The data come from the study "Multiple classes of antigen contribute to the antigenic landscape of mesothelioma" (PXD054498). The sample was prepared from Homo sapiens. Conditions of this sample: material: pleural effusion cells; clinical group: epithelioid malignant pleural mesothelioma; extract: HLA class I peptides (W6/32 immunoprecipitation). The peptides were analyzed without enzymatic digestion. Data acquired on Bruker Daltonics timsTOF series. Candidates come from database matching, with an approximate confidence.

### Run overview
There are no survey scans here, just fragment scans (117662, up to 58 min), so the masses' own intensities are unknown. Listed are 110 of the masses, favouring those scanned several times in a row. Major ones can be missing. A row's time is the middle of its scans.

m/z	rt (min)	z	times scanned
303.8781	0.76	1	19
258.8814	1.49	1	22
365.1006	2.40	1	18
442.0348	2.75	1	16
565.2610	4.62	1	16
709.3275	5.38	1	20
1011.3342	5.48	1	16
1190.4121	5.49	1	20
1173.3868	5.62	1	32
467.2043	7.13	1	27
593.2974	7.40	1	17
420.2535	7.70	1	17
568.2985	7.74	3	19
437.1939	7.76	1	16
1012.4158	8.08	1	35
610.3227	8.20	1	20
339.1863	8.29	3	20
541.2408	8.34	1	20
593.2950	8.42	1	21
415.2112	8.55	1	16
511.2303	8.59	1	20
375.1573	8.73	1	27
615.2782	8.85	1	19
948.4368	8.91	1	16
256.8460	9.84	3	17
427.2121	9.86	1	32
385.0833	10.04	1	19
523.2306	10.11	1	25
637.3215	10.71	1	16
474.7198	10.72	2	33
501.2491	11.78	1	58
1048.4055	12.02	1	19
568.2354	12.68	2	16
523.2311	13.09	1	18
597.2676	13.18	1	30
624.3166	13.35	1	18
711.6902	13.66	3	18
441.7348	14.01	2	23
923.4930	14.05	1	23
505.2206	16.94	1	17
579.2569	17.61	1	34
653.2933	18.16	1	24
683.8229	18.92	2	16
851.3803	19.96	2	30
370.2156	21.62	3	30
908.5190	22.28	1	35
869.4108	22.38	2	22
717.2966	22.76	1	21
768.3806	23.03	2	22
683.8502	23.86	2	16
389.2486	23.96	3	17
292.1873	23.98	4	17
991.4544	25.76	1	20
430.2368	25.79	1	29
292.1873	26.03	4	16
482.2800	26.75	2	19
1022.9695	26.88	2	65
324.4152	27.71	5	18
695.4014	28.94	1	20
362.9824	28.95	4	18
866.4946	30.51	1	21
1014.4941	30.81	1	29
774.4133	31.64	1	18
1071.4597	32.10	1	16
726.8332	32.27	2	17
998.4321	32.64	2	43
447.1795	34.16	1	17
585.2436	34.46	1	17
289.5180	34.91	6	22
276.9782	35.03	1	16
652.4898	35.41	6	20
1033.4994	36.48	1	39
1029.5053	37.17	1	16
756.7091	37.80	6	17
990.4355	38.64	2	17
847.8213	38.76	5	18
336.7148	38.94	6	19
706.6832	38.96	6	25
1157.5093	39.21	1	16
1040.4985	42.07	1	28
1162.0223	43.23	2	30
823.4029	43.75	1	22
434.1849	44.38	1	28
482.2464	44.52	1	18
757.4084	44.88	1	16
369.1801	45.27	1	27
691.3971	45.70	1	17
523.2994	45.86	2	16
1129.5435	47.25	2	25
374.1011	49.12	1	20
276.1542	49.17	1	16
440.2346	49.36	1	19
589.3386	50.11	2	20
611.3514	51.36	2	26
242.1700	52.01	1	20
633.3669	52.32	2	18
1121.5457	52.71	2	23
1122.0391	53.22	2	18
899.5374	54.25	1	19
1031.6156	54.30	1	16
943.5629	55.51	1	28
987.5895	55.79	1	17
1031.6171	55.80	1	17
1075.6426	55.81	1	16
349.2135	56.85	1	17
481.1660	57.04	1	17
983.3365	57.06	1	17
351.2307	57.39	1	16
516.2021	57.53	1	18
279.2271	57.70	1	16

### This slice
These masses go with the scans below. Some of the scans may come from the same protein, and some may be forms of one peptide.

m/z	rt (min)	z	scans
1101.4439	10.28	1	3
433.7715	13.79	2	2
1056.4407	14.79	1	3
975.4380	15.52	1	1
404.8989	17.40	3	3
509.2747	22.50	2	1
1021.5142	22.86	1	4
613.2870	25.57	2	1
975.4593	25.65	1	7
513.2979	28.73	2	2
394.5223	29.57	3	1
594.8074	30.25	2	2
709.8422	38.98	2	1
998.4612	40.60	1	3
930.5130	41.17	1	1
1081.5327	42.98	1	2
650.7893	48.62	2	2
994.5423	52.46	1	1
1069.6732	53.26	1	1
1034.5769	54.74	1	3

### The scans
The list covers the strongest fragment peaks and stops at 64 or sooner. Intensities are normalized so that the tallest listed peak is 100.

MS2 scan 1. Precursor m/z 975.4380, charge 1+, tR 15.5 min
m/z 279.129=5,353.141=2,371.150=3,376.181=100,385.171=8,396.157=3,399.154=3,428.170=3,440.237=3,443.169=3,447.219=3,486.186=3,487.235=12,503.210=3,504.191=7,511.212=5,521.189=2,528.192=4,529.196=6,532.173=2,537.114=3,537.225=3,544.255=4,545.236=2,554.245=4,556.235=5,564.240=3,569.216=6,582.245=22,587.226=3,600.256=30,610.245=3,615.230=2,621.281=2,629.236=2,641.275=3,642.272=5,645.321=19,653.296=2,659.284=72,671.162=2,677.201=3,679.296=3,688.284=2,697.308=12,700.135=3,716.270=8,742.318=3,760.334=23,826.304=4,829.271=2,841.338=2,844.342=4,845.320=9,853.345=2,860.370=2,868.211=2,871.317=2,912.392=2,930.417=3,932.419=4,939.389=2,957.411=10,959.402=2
Matched peaks:
- y2, 279.129
- y3, 376.181
- y4, 447.219
- y6, 645.321
- y7, 760.334
- b4, 428.170
- b6, 600.256
- b7, 697.308
- y7-H2O, 742.318
- b5-H2O, 511.212
- b6-H2O, 582.245
- b7-H2O, 679.296
- parent-H2O, 957.411
- DPTA internal, 385.171
Leading candidate: NTDPTAPPY
How sure: 0.99
From: Cadherin-3 (CDH3, P22223)

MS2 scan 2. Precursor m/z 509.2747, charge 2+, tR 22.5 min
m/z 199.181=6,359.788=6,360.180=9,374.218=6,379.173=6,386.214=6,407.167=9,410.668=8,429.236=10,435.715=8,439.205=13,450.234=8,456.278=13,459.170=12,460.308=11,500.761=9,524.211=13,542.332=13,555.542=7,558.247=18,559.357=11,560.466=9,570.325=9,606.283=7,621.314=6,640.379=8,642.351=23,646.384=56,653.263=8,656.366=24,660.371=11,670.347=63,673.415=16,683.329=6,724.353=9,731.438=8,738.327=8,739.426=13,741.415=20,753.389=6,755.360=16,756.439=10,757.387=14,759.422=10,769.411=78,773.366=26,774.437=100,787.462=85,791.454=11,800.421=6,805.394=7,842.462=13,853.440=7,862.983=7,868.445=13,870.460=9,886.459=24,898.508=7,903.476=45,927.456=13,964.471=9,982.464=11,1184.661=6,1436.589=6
Matched peaks:
- y4, 460.308
- y6, 673.415
- y7, 787.462
- b4, 459.170
- b5, 558.247
- b7, 773.366
- b8, 886.459
- y8-H2O, 898.508
- y8-NH3 2+, 450.234
- b7-H2O, 755.360
- b8-H2O, 868.445
- parent-NH3 2+, 500.761
- NVKS internal, 429.236
Leading candidate: TENNVKSLL
How sure: 0.99
From: Armadillo repeat-containing protein 8 (ARMC8, Q8IUR7)
Probable second peptide in the scan: IEQSTGIRL/2 at m/z 508.79, with y5 559.357, y6 646.384, y7 774.437, y8 903.476

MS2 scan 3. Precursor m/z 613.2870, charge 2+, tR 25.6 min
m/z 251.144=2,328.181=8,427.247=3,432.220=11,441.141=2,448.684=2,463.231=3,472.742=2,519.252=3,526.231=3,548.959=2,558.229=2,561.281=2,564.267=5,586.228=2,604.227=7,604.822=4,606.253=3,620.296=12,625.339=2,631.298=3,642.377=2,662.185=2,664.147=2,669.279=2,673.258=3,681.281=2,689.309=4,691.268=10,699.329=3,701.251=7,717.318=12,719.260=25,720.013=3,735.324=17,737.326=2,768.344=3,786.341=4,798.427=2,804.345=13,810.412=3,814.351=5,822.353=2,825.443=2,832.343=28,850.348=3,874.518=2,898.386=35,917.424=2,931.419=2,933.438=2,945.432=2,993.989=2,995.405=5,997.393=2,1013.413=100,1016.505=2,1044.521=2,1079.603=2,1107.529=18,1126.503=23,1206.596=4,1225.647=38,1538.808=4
Matched peaks:
- y3, 432.220
- y4, 519.252
- y5, 620.296
- y6, 735.324
- y7, 898.386
- y8, 1013.413
- y9, 1126.503
- b3, 328.181
- b8, 931.419
- y6-H2O, 717.318
- y8-H2O, 995.405
- b6-H2O, 689.309
- HI internal, 251.144
Leading candidate: VLDYDTSHIY
How sure: 0.99
From: Disintegrin and metalloproteinase domain-containing protein 10 (ADAM10, O14672)

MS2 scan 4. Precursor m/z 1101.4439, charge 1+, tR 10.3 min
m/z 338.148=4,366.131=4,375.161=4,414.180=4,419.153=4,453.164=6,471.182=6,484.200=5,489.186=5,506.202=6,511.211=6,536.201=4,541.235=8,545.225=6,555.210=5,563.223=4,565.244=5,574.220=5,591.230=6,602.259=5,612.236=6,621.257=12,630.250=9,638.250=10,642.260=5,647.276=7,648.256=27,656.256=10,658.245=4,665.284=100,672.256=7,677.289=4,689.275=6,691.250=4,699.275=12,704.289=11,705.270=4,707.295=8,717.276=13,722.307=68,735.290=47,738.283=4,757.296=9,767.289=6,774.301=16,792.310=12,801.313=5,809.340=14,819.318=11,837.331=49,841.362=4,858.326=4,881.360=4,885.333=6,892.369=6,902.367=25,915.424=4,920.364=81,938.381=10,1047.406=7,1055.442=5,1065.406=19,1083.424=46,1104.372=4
Matched peaks:
- y5, 511.211
- y7, 665.284
- y8, 722.307
- y9, 837.331
- y10, 938.381
- b6, 591.230
- b7, 648.256
- b8, 735.290
- b9, 792.310
- b10, 920.364
- y7-H2O, 647.276
- y8-H2O, 704.289
- y8-NH3, 705.270
- y9-H2O, 819.318
- b7-H2O, 630.250
- b8-H2O, 717.276
- b9-H2O, 774.301
- b10-H2O, 902.367
- a8, 707.295
- a10, 892.369
- parent-H2O, 1083.424
Leading candidate: YTDGPGGSGQY
How sure: 0.99
From: Membrane-associated phosphatidylinositol transfer protein 1 (PITPNM1, O00562) (or a close relative)

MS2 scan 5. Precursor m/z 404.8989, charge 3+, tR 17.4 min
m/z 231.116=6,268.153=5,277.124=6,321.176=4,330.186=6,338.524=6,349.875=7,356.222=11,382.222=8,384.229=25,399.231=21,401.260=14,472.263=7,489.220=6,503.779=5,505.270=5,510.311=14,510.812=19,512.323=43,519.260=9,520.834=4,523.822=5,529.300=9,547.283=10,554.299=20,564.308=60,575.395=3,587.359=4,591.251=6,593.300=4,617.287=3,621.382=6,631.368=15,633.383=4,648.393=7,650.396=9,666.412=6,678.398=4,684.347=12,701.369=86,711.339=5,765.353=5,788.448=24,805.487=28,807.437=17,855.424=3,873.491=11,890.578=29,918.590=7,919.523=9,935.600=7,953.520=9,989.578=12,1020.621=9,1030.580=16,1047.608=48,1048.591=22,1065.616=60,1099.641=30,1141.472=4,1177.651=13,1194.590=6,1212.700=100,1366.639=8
Matched peaks:
- y4, 554.299
- y5, 701.369
- y8, 1099.641
- b3, 399.231
- b4, 512.323
- b5 2+, 330.186
- b6, 788.448
- y5-NH3, 684.347
- y7-NH3, 953.520
- b3-NH3, 382.222
Leading candidate: LERLFERHI
How sure: 0.99
From: Spermatogenesis-associated protein 7 (SPATA7, Q9P0W8)

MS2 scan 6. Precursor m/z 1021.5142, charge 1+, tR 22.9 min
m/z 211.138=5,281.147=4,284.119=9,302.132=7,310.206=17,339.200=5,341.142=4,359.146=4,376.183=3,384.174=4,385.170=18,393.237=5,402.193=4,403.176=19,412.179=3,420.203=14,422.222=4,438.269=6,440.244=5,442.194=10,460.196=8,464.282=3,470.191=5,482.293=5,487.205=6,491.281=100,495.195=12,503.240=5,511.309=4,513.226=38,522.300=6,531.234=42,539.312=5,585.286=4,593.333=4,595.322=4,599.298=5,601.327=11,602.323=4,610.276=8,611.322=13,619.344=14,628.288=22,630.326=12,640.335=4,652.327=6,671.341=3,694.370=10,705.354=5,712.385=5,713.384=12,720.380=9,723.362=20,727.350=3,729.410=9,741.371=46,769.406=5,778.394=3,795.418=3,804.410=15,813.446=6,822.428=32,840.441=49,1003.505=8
Matched peaks:
- y2, 281.147
- y4, 491.281
- y5, 619.344
- y6, 720.380
- b3, 302.132
- b4, 403.176
- b5, 531.234
- b6, 628.288
- b7, 741.371
- b8, 840.441
- y5-NH3, 602.323
- b4-H2O, 385.170
- b5-H2O, 513.226
- b6-H2O, 610.276
- b7-H2O, 723.362
- b8-H2O, 822.428
- a5, 503.240
- a7, 713.384
- parent-H2O, 1003.505
- PI internal, 211.138
- PIV internal, 310.206
- QPI internal, 339.200
- QPIV internal, 438.269
- TQPI internal, 440.244
- TETQ internal, 460.196
Leading candidate: ATETQPIVY
How sure: 0.99
From: Clathrin heavy chain 1 (CLTC, Q00610)

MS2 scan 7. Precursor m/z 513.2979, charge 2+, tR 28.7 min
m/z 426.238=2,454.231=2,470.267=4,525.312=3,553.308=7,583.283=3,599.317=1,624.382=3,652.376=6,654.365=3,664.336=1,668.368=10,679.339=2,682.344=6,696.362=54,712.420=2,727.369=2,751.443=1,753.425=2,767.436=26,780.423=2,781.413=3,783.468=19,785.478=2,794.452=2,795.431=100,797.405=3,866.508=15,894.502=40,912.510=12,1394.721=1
Matched peaks:
- y7, 783.468
- y8, 912.510
- b4, 470.267
- b6, 696.362
- b7, 795.431
- b8, 894.502
- b6-NH3, 679.339
- a6, 668.368
- a7, 767.436
- a8, 866.508
- EARP internal, 454.231
Leading candidate: LEARPEVVL
How sure: 0.99
From: Cadherin-3 (CDH3, P22223)

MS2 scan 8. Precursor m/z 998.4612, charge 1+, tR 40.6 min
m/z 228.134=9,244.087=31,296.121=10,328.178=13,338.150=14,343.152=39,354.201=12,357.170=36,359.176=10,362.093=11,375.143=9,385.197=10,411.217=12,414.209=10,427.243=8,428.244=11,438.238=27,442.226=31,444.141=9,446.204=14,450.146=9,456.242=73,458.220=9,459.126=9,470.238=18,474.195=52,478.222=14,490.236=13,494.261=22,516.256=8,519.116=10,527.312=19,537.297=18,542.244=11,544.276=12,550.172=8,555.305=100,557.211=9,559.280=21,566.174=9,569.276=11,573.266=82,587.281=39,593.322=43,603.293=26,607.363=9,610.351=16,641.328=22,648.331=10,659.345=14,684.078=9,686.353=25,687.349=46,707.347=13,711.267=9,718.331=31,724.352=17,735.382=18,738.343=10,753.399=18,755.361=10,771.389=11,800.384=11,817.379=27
Matched peaks:
- y3, 444.141
- b3, 328.178
- b4, 385.197
- b5, 456.242
- b6, 555.305
- b7, 686.353
- b8, 817.379
- b5-H2O, 438.238
- b6-H2O, 537.297
- a5, 428.244
- a6, 527.312
- GAV internal, 228.134
- DGA internal, 244.087
- DGAV internal, 343.152
- LDGA internal, 357.170
Leading candidate: VLDGAVMMY
How sure: 0.99
From: E3 ubiquitin-protein ligase RNF123 (RNF123, Q5XPI4)

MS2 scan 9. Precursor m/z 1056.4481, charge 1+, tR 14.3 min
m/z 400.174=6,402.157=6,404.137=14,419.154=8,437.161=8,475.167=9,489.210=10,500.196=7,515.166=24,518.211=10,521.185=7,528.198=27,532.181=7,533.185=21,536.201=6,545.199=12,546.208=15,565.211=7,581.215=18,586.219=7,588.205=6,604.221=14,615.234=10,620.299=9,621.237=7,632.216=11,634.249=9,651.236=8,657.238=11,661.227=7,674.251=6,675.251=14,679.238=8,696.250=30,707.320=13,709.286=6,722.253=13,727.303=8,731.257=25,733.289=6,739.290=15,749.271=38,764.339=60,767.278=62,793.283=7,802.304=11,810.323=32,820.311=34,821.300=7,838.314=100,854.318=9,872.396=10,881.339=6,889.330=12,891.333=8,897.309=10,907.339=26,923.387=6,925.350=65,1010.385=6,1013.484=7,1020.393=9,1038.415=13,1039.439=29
Matched peaks:
- y7, 620.299
- y8, 707.320
- y9, 764.339
- b4, 437.161
- b6, 581.215
- b7, 696.250
- b8, 767.278
- b9, 838.314
- b10, 925.350
- b8-H2O, 749.271
- b9-H2O, 820.311
- b10-H2O, 907.339
- a8, 739.290
- a9, 810.323
- parent-H2O, 1038.415
- parent-NH3, 1039.439
Leading candidate: YEGSGSDAASL
How sure: 0.99
From: Cadherin-3 (CDH3, P22223)

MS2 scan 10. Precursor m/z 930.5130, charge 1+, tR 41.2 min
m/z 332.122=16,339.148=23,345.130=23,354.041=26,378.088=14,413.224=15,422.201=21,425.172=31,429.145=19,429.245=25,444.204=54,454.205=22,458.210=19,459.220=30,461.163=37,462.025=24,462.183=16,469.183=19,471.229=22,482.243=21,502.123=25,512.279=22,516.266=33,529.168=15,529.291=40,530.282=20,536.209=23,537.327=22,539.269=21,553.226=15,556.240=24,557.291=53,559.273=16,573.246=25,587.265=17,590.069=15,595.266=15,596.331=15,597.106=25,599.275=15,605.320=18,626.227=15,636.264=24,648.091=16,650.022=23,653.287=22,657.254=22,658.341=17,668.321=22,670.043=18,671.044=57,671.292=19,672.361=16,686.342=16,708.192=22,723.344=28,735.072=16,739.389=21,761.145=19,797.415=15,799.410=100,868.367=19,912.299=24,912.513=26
Matched peaks:
- b5, 458.210
- b6, 557.291
- b7, 686.342
- b8, 799.410
- b6-H2O, 539.269
- b7-H2O, 668.321
- a6, 529.291
- a7, 658.341
- parent-H2O, 912.513
Leading candidate: LESGAVELL
How sure: 0.60
Other candidates: KEEADLLL (prob. 0.20); VAESAEVLL (prob. 0.05)
From: Armadillo repeat-containing protein 8 (ARMC8, Q8IUR7), if the peptide is right

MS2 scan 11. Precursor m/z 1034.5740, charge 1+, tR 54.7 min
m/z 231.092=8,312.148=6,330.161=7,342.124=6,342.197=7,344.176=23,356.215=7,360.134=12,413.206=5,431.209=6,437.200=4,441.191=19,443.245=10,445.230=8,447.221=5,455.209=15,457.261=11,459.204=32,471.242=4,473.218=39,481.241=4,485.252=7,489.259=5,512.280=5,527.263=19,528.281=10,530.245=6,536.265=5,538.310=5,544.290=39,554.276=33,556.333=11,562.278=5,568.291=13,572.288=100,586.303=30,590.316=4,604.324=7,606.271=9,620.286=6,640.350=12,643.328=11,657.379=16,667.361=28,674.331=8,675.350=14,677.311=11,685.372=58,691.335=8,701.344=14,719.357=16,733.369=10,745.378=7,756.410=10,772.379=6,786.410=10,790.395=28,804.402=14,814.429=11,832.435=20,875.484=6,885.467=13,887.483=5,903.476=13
Matched peaks:
- b3, 330.161
- b4, 459.204
- b5, 572.288
- b6, 685.372
- b7, 832.435
- b8, 903.476
- b4-H2O, 441.191
- b5-H2O, 554.276
- b6-H2O, 667.361
- b7-H2O, 814.429
- b8-H2O, 885.467
- a4, 431.209
- a5, 544.290
- a6, 657.379
- a8, 875.484
- ETE-H2O internal, 342.124
- TEL internal, 344.176
- ELI internal, 356.215
- ETE internal, 360.134
- TELI internal, 457.261
- ETEL internal, 473.218
Leading candidate: VETELIFAL
How sure: 0.99
From: Clathrin heavy chain 1 (CLTC, Q00610)

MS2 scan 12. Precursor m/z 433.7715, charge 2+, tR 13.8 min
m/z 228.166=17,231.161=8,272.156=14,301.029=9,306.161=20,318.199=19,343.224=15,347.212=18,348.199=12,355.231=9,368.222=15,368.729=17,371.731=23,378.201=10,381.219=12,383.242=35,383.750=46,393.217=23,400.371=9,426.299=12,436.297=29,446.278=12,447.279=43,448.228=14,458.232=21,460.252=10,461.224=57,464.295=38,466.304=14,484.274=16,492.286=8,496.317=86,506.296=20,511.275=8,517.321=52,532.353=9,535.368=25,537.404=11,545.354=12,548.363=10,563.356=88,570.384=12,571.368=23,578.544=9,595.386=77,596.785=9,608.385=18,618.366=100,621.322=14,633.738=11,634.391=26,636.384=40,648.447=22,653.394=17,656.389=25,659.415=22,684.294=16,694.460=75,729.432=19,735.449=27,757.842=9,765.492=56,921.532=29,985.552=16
Matched peaks:
- y2, 231.161
- y3, 368.222
- y4, 496.317
- y5, 595.386
- y6, 694.460
- y7, 765.492
- y7 2+, 383.242
- b3, 272.156
- b6, 636.384
- b7, 735.449
- b6-H2O, 618.366
- a6, 608.385
- VVKH internal, 464.295
Leading candidate: TAVVKHVL
How sure: 0.99
From: Histone-lysine N-methyltransferase, H3 lysine-36 specific (NSD1, Q96L73)

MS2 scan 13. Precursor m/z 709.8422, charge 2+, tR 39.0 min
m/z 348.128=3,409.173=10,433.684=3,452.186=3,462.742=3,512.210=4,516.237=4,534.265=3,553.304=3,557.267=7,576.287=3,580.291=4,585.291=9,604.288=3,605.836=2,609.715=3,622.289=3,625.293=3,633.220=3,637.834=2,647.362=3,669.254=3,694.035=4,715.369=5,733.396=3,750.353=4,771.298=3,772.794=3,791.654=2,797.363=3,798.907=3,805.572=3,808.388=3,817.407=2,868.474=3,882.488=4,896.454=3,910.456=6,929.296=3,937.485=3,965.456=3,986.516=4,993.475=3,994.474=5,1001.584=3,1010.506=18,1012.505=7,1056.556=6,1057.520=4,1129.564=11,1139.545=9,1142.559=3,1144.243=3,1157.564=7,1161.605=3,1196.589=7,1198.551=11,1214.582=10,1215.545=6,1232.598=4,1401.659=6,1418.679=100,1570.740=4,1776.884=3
Matched peaks:
- b6, 733.396
- b7, 896.454
- b8, 1010.506
- b9, 1157.564
- b10, 1214.582
- y5-NH3, 669.254
- b6-H2O, 715.369
- b8-NH3, 993.475
- b9-H2O, 1139.545
- b10-H2O, 1196.589
- a9, 1129.564
- parent, 1418.679
- FSYN internal, 512.210
Leading candidate: RVKDFSYNFGW
How sure: 0.99
From: Toll-like receptor 4 (TLR4, O00206)

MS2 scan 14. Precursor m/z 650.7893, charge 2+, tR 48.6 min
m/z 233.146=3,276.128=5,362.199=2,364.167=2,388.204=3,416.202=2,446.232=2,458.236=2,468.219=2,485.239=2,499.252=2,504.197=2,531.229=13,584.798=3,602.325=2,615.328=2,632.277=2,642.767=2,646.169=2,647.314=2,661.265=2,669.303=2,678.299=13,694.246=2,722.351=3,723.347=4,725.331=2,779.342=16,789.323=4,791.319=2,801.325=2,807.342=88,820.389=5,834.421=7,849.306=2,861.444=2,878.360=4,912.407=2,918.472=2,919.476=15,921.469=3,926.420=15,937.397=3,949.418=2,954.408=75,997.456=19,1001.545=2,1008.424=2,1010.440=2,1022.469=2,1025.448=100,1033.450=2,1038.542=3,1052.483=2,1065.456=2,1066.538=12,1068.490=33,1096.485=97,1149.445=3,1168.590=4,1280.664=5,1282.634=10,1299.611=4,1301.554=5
Matched peaks:
- y2, 276.128
- b3, 416.202
- b4, 531.229
- b5, 678.299
- b6, 807.342
- b7, 954.408
- b8, 1025.448
- b9, 1096.485
- b5-NH3, 661.265
- b6-H2O, 789.323
- b7-NH3, 937.397
- b8-NH3, 1008.424
- a3, 388.204
- a6, 779.342
- a7, 926.420
- a8, 997.456
- a9, 1068.490
Leading candidate: RQMDFEFAAW
How sure: 0.99
From: Protein unc-50 homolog (UNC50, Q53HI1)

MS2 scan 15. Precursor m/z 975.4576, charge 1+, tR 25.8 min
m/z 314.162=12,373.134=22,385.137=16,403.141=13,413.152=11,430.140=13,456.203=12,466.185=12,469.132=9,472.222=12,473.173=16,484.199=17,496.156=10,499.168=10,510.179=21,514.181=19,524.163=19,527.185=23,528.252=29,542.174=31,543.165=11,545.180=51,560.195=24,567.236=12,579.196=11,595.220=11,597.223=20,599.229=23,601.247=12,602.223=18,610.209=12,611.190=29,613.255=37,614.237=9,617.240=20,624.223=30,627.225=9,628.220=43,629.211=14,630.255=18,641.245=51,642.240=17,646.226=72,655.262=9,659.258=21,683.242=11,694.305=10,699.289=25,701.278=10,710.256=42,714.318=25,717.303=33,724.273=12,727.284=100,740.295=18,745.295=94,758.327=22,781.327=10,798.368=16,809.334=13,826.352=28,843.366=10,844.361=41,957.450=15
Matched peaks:
- b3, 373.134
- b5, 545.180
- b6, 646.226
- b7, 745.295
- b8, 844.361
- b6-H2O, 628.220
- b7-H2O, 727.284
- b8-H2O, 826.352
- a7, 717.303
- parent-H2O, 957.450
- EGDT internal, 403.141
Leading candidate: NEEGDTVVL
How sure: 0.99
From: Cadherin-3 (CDH3, P22223)

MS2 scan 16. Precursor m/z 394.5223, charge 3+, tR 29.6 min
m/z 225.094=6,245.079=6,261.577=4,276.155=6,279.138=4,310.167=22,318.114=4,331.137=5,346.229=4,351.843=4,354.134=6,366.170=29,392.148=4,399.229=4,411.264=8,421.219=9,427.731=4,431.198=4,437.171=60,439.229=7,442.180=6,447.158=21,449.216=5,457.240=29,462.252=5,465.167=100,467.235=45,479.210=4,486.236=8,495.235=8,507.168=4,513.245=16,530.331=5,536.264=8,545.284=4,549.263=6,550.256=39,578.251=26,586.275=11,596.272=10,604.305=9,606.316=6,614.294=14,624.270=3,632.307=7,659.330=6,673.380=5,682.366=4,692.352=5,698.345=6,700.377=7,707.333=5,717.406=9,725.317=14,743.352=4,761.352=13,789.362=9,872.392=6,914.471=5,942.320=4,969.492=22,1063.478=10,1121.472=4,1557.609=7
Matched peaks:
- y2, 310.167
- y3, 457.240
- y4, 604.305
- y5, 717.406
- y6 2+, 427.731
- y7, 969.492
- b4, 465.167
- b5, 578.251
- b6, 725.317
- b7, 872.392
- y3-H2O, 439.229
- y5-NH3, 700.377
- b4-H2O, 447.158
- a4, 437.171
- a5, 550.256
- TDH internal, 354.134
- DHL internal, 366.170
- DHLF internal, 513.245
- HLFF internal, 545.284
Leading candidate: [Gln->pyro-Glu]-QTDHLFFKY
How sure: 0.99
From: Disintegrin and metalloproteinase domain-containing protein 10 (ADAM10, O14672)

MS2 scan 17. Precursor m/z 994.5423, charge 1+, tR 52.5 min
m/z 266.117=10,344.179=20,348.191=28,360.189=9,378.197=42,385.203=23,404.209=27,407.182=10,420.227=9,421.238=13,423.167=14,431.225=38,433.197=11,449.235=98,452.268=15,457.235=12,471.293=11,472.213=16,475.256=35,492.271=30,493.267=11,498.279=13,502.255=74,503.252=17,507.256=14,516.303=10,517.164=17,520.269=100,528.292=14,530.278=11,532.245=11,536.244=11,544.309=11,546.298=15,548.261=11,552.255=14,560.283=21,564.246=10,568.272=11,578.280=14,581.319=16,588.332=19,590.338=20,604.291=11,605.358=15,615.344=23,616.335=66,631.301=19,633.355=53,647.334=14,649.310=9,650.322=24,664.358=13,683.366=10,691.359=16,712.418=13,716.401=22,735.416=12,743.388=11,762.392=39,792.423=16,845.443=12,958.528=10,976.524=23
Matched peaks:
- y5, 546.298
- b3, 378.197
- b4, 449.235
- b5, 520.269
- b6, 633.355
- b7, 762.392
- y3-H2O, 344.179
- y5-H2O, 528.292
- y7-H2O, 712.418
- b4-H2O, 431.225
- b5-H2O, 502.255
- b6-H2O, 615.344
- a4, 421.238
- a5, 492.271
- a6, 605.358
- parent-H2O, 976.524
- YLA internal, 348.191
- AALE internal, 385.203
- a5 13C, 493.267
- b5-H2O 13C, 503.252
Leading candidate: TYLAALETL
How sure: 0.99
From: Aldehyde dehydrogenase, mitochondrial (ALDH2, P05091)

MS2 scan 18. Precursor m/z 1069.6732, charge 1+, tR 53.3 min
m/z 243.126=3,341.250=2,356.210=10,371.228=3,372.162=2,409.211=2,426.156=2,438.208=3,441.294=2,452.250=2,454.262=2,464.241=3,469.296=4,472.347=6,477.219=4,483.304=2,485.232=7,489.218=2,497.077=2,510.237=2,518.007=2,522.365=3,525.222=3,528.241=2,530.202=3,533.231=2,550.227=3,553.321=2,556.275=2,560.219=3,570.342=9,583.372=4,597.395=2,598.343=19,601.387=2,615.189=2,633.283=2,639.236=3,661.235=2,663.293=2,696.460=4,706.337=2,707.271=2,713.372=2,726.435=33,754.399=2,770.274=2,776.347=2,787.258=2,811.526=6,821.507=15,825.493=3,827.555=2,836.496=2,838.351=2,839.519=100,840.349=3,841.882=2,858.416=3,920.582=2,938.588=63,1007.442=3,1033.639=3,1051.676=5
Matched peaks:
- y4, 472.347
- y5, 601.387
- y7, 827.555
- b4, 469.296
- b5, 598.343
- b6, 726.435
- b7, 839.519
- b8, 938.588
- y5-H2O, 583.372
- y6-H2O, 696.460
- b7-H2O, 821.507
- b8-H2O, 920.582
- a5, 570.342
- a7, 811.526
- parent-H2O, 1051.676
- KIV internal, 341.250
- ELL internal, 356.210
- LEK internal, 371.228
Leading candidate: IELLEKIVL
How sure: 0.99
From: Clathrin heavy chain 1 (CLTC, Q00610) (or a close relative)

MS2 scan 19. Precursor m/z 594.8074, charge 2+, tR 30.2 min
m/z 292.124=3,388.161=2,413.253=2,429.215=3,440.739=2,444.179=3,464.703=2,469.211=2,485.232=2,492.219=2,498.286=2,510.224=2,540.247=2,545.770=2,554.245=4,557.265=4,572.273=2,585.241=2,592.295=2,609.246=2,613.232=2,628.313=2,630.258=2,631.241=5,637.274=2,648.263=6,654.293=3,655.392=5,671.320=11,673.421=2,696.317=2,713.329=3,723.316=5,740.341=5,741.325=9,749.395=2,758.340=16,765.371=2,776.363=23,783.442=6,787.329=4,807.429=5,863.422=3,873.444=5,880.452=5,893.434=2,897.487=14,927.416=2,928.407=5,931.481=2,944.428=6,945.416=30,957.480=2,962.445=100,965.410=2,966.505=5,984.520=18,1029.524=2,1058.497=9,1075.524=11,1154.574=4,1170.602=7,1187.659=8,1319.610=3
Matched peaks:
- y2, 292.124
- y5, 648.263
- y6, 776.363
- y7, 962.445
- y8, 1075.524
- b3, 413.253
- b5, 655.392
- b6, 783.442
- b7, 897.487
- b8, 984.520
- y3-H2O, 388.161
- y5-H2O, 630.258
- y5-NH3, 631.241
- y6-H2O, 758.340
- y7-H2O, 944.428
- y7-NH3, 945.416
- y8-NH3, 1058.497
- b7-NH3, 880.452
- b7-NH3 2+, 440.739
- b8-H2O, 966.505
- WKN internal, 429.215
- NQNS internal, 444.179
Leading candidate: LIWKNQNSW
How sure: 0.99
From: Lamin-B1 (LMNB1, P20700)

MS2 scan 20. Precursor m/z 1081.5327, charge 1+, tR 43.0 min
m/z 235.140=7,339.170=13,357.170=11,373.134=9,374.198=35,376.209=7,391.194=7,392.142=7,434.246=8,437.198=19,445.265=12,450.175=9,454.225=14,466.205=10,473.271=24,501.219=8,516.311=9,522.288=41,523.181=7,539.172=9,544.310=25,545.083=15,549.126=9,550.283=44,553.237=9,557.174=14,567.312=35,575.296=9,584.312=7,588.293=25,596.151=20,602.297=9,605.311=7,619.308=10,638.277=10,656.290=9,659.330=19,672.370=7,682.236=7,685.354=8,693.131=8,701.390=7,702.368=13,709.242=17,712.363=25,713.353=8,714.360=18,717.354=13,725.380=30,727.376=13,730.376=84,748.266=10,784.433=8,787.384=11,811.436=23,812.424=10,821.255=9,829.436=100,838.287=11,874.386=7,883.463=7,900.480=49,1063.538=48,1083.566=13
Matched peaks:
- y6, 725.380
- b3, 357.170
- b4, 454.225
- b5, 567.312
- b6, 730.376
- b7, 829.436
- b8, 900.480
- b4-NH3, 437.198
- b5-NH3, 550.283
- b6-H2O, 712.363
- b6-NH3, 713.353
- b7-H2O, 811.436
- b7-NH3, 812.424
- b8-NH3, 883.463
- a6, 702.368
- parent-H2O, 1063.538
- PIY internal, 374.198
- PIYV internal, 473.271
- PIYVA internal, 544.310
Leading candidate: QLDPIYVAY
How sure: 0.90
From: Disco-interacting protein 2 homolog B (DIP2B, Q9P265) (or a close relative)

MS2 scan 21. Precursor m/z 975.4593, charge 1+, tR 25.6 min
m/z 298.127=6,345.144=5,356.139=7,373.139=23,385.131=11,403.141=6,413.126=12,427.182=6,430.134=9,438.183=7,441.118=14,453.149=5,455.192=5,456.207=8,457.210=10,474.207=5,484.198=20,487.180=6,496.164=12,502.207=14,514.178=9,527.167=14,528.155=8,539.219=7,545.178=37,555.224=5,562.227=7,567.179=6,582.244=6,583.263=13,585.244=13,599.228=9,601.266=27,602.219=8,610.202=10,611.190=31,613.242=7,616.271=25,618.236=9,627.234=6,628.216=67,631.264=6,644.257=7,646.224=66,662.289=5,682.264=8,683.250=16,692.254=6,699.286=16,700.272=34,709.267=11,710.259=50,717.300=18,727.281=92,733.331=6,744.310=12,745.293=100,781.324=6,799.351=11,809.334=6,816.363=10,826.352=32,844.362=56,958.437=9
The same precursor as scan 15 and at about the same time. The peaks in common include that scan's b5, b6, b7 and b8.
Matched peaks:
- b5, 545.178
- b6, 646.224
- b7, 745.293
- b8, 844.362
- b4-NH3, 413.126
- b5-H2O, 527.167
- b5-NH3, 528.155
- b6-H2O, 628.216
- b7-H2O, 727.281
- b8-H2O, 826.352
- a6, 618.236
- a7, 717.300
- a8, 816.363
- parent-NH3, 958.437
- EGDT internal, 403.141
Leading candidate: NEEGDTVVL
How sure: 0.99
From: Cadherin-3 (CDH3, P22223)

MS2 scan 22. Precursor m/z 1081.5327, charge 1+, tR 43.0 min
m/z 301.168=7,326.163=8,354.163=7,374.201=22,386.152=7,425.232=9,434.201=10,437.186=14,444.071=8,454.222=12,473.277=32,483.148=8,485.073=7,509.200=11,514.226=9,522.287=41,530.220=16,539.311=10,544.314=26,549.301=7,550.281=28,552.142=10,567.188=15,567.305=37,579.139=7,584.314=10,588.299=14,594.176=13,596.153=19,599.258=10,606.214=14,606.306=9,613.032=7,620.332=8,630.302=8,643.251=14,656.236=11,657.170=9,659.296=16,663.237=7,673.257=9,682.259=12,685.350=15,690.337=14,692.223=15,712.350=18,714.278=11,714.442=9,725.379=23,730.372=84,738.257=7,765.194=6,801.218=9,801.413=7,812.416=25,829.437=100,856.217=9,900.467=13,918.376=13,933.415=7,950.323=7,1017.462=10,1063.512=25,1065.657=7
Same precursor as scan 20 and at about the same time. The peaks in common include that scan's b4, b5, b6, b7, b8 and y6.
Matched peaks:
- y6, 725.379
- b4, 454.222
- b5, 567.305
- b6, 730.372
- b7, 829.437
- b8, 900.467
- b5-H2O, 549.301
- b5-NH3, 550.281
- b6-H2O, 712.350
- b7-NH3, 812.416
- a5, 539.311
- parent-H2O, 1063.512
- LDP internal, 326.163
- PIY internal, 374.201
- PIYV internal, 473.277
- PIYVA internal, 544.314
Leading candidate: QLDPIYVAY
How sure: 0.90
From: Disco-interacting protein 2 homolog B (DIP2B, Q9P265) (or a close relative)

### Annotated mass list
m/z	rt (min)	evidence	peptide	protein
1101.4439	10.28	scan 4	YTDGPGGSGQY	PITPNM1 (or a close relative)
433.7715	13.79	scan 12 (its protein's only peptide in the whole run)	TAVVKHVL	NSD1 (rests on one peptide)
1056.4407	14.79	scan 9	YEGSGSDAASL	CDH3
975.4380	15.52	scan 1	NTDPTAPPY	CDH3
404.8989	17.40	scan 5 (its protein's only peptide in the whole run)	LERLFERHI	SPATA7 (rests on one peptide)
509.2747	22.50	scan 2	TENNVKSLL	ARMC8
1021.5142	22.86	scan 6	ATETQPIVY	CLTC
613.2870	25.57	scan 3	VLDYDTSHIY	ADAM10
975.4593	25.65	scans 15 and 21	NEEGDTVVL	CDH3
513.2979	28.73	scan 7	LEARPEVVL	CDH3
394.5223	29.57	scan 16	[Gln->pyro-Glu]-QTDHLFFKY	ADAM10
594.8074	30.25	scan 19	LIWKNQNSW	LMNB1
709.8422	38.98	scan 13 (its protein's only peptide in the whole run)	RVKDFSYNFGW	TLR4 (rests on one peptide)
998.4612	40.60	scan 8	VLDGAVMMY	RNF123
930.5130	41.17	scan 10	LESGAVELL (uncertain)	ARMC8, if the peptide is right
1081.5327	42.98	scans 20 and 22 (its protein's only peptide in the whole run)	QLDPIYVAY	DIP2B (or a close relative) (rests on one peptide)
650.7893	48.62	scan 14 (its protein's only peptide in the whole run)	RQMDFEFAAW	UNC50 (rests on one peptide)
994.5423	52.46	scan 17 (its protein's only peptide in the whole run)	TYLAALETL	ALDH2 (rests on one peptide)
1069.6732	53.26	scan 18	IELLEKIVL	CLTC (or a close relative)
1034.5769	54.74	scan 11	VETELIFAL	CLTC

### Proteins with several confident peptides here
- Scans 1, 7, 9, 15 and 21: 4 peptides of Cadherin-3 (CDH3, P22223). These scans cover residues 596-604, 722-730, 766-774 and 782-792 of its 829 residues.
- Scans 3 and 16: 2 peptides of Disintegrin and metalloproteinase domain-containing protein 10 (ADAM10, O14672). These scans cover residues 94-103 and 227-235 of its 748 residues.
- Scans 6, 11 and 18: 3 peptides of Clathrin heavy chain 1 (CLTC, Q00610). These scans cover residues 1005-1013, 1169-1177 and 1626-1634 of its 1675 residues. 1 of the peptides could also come from a close relative.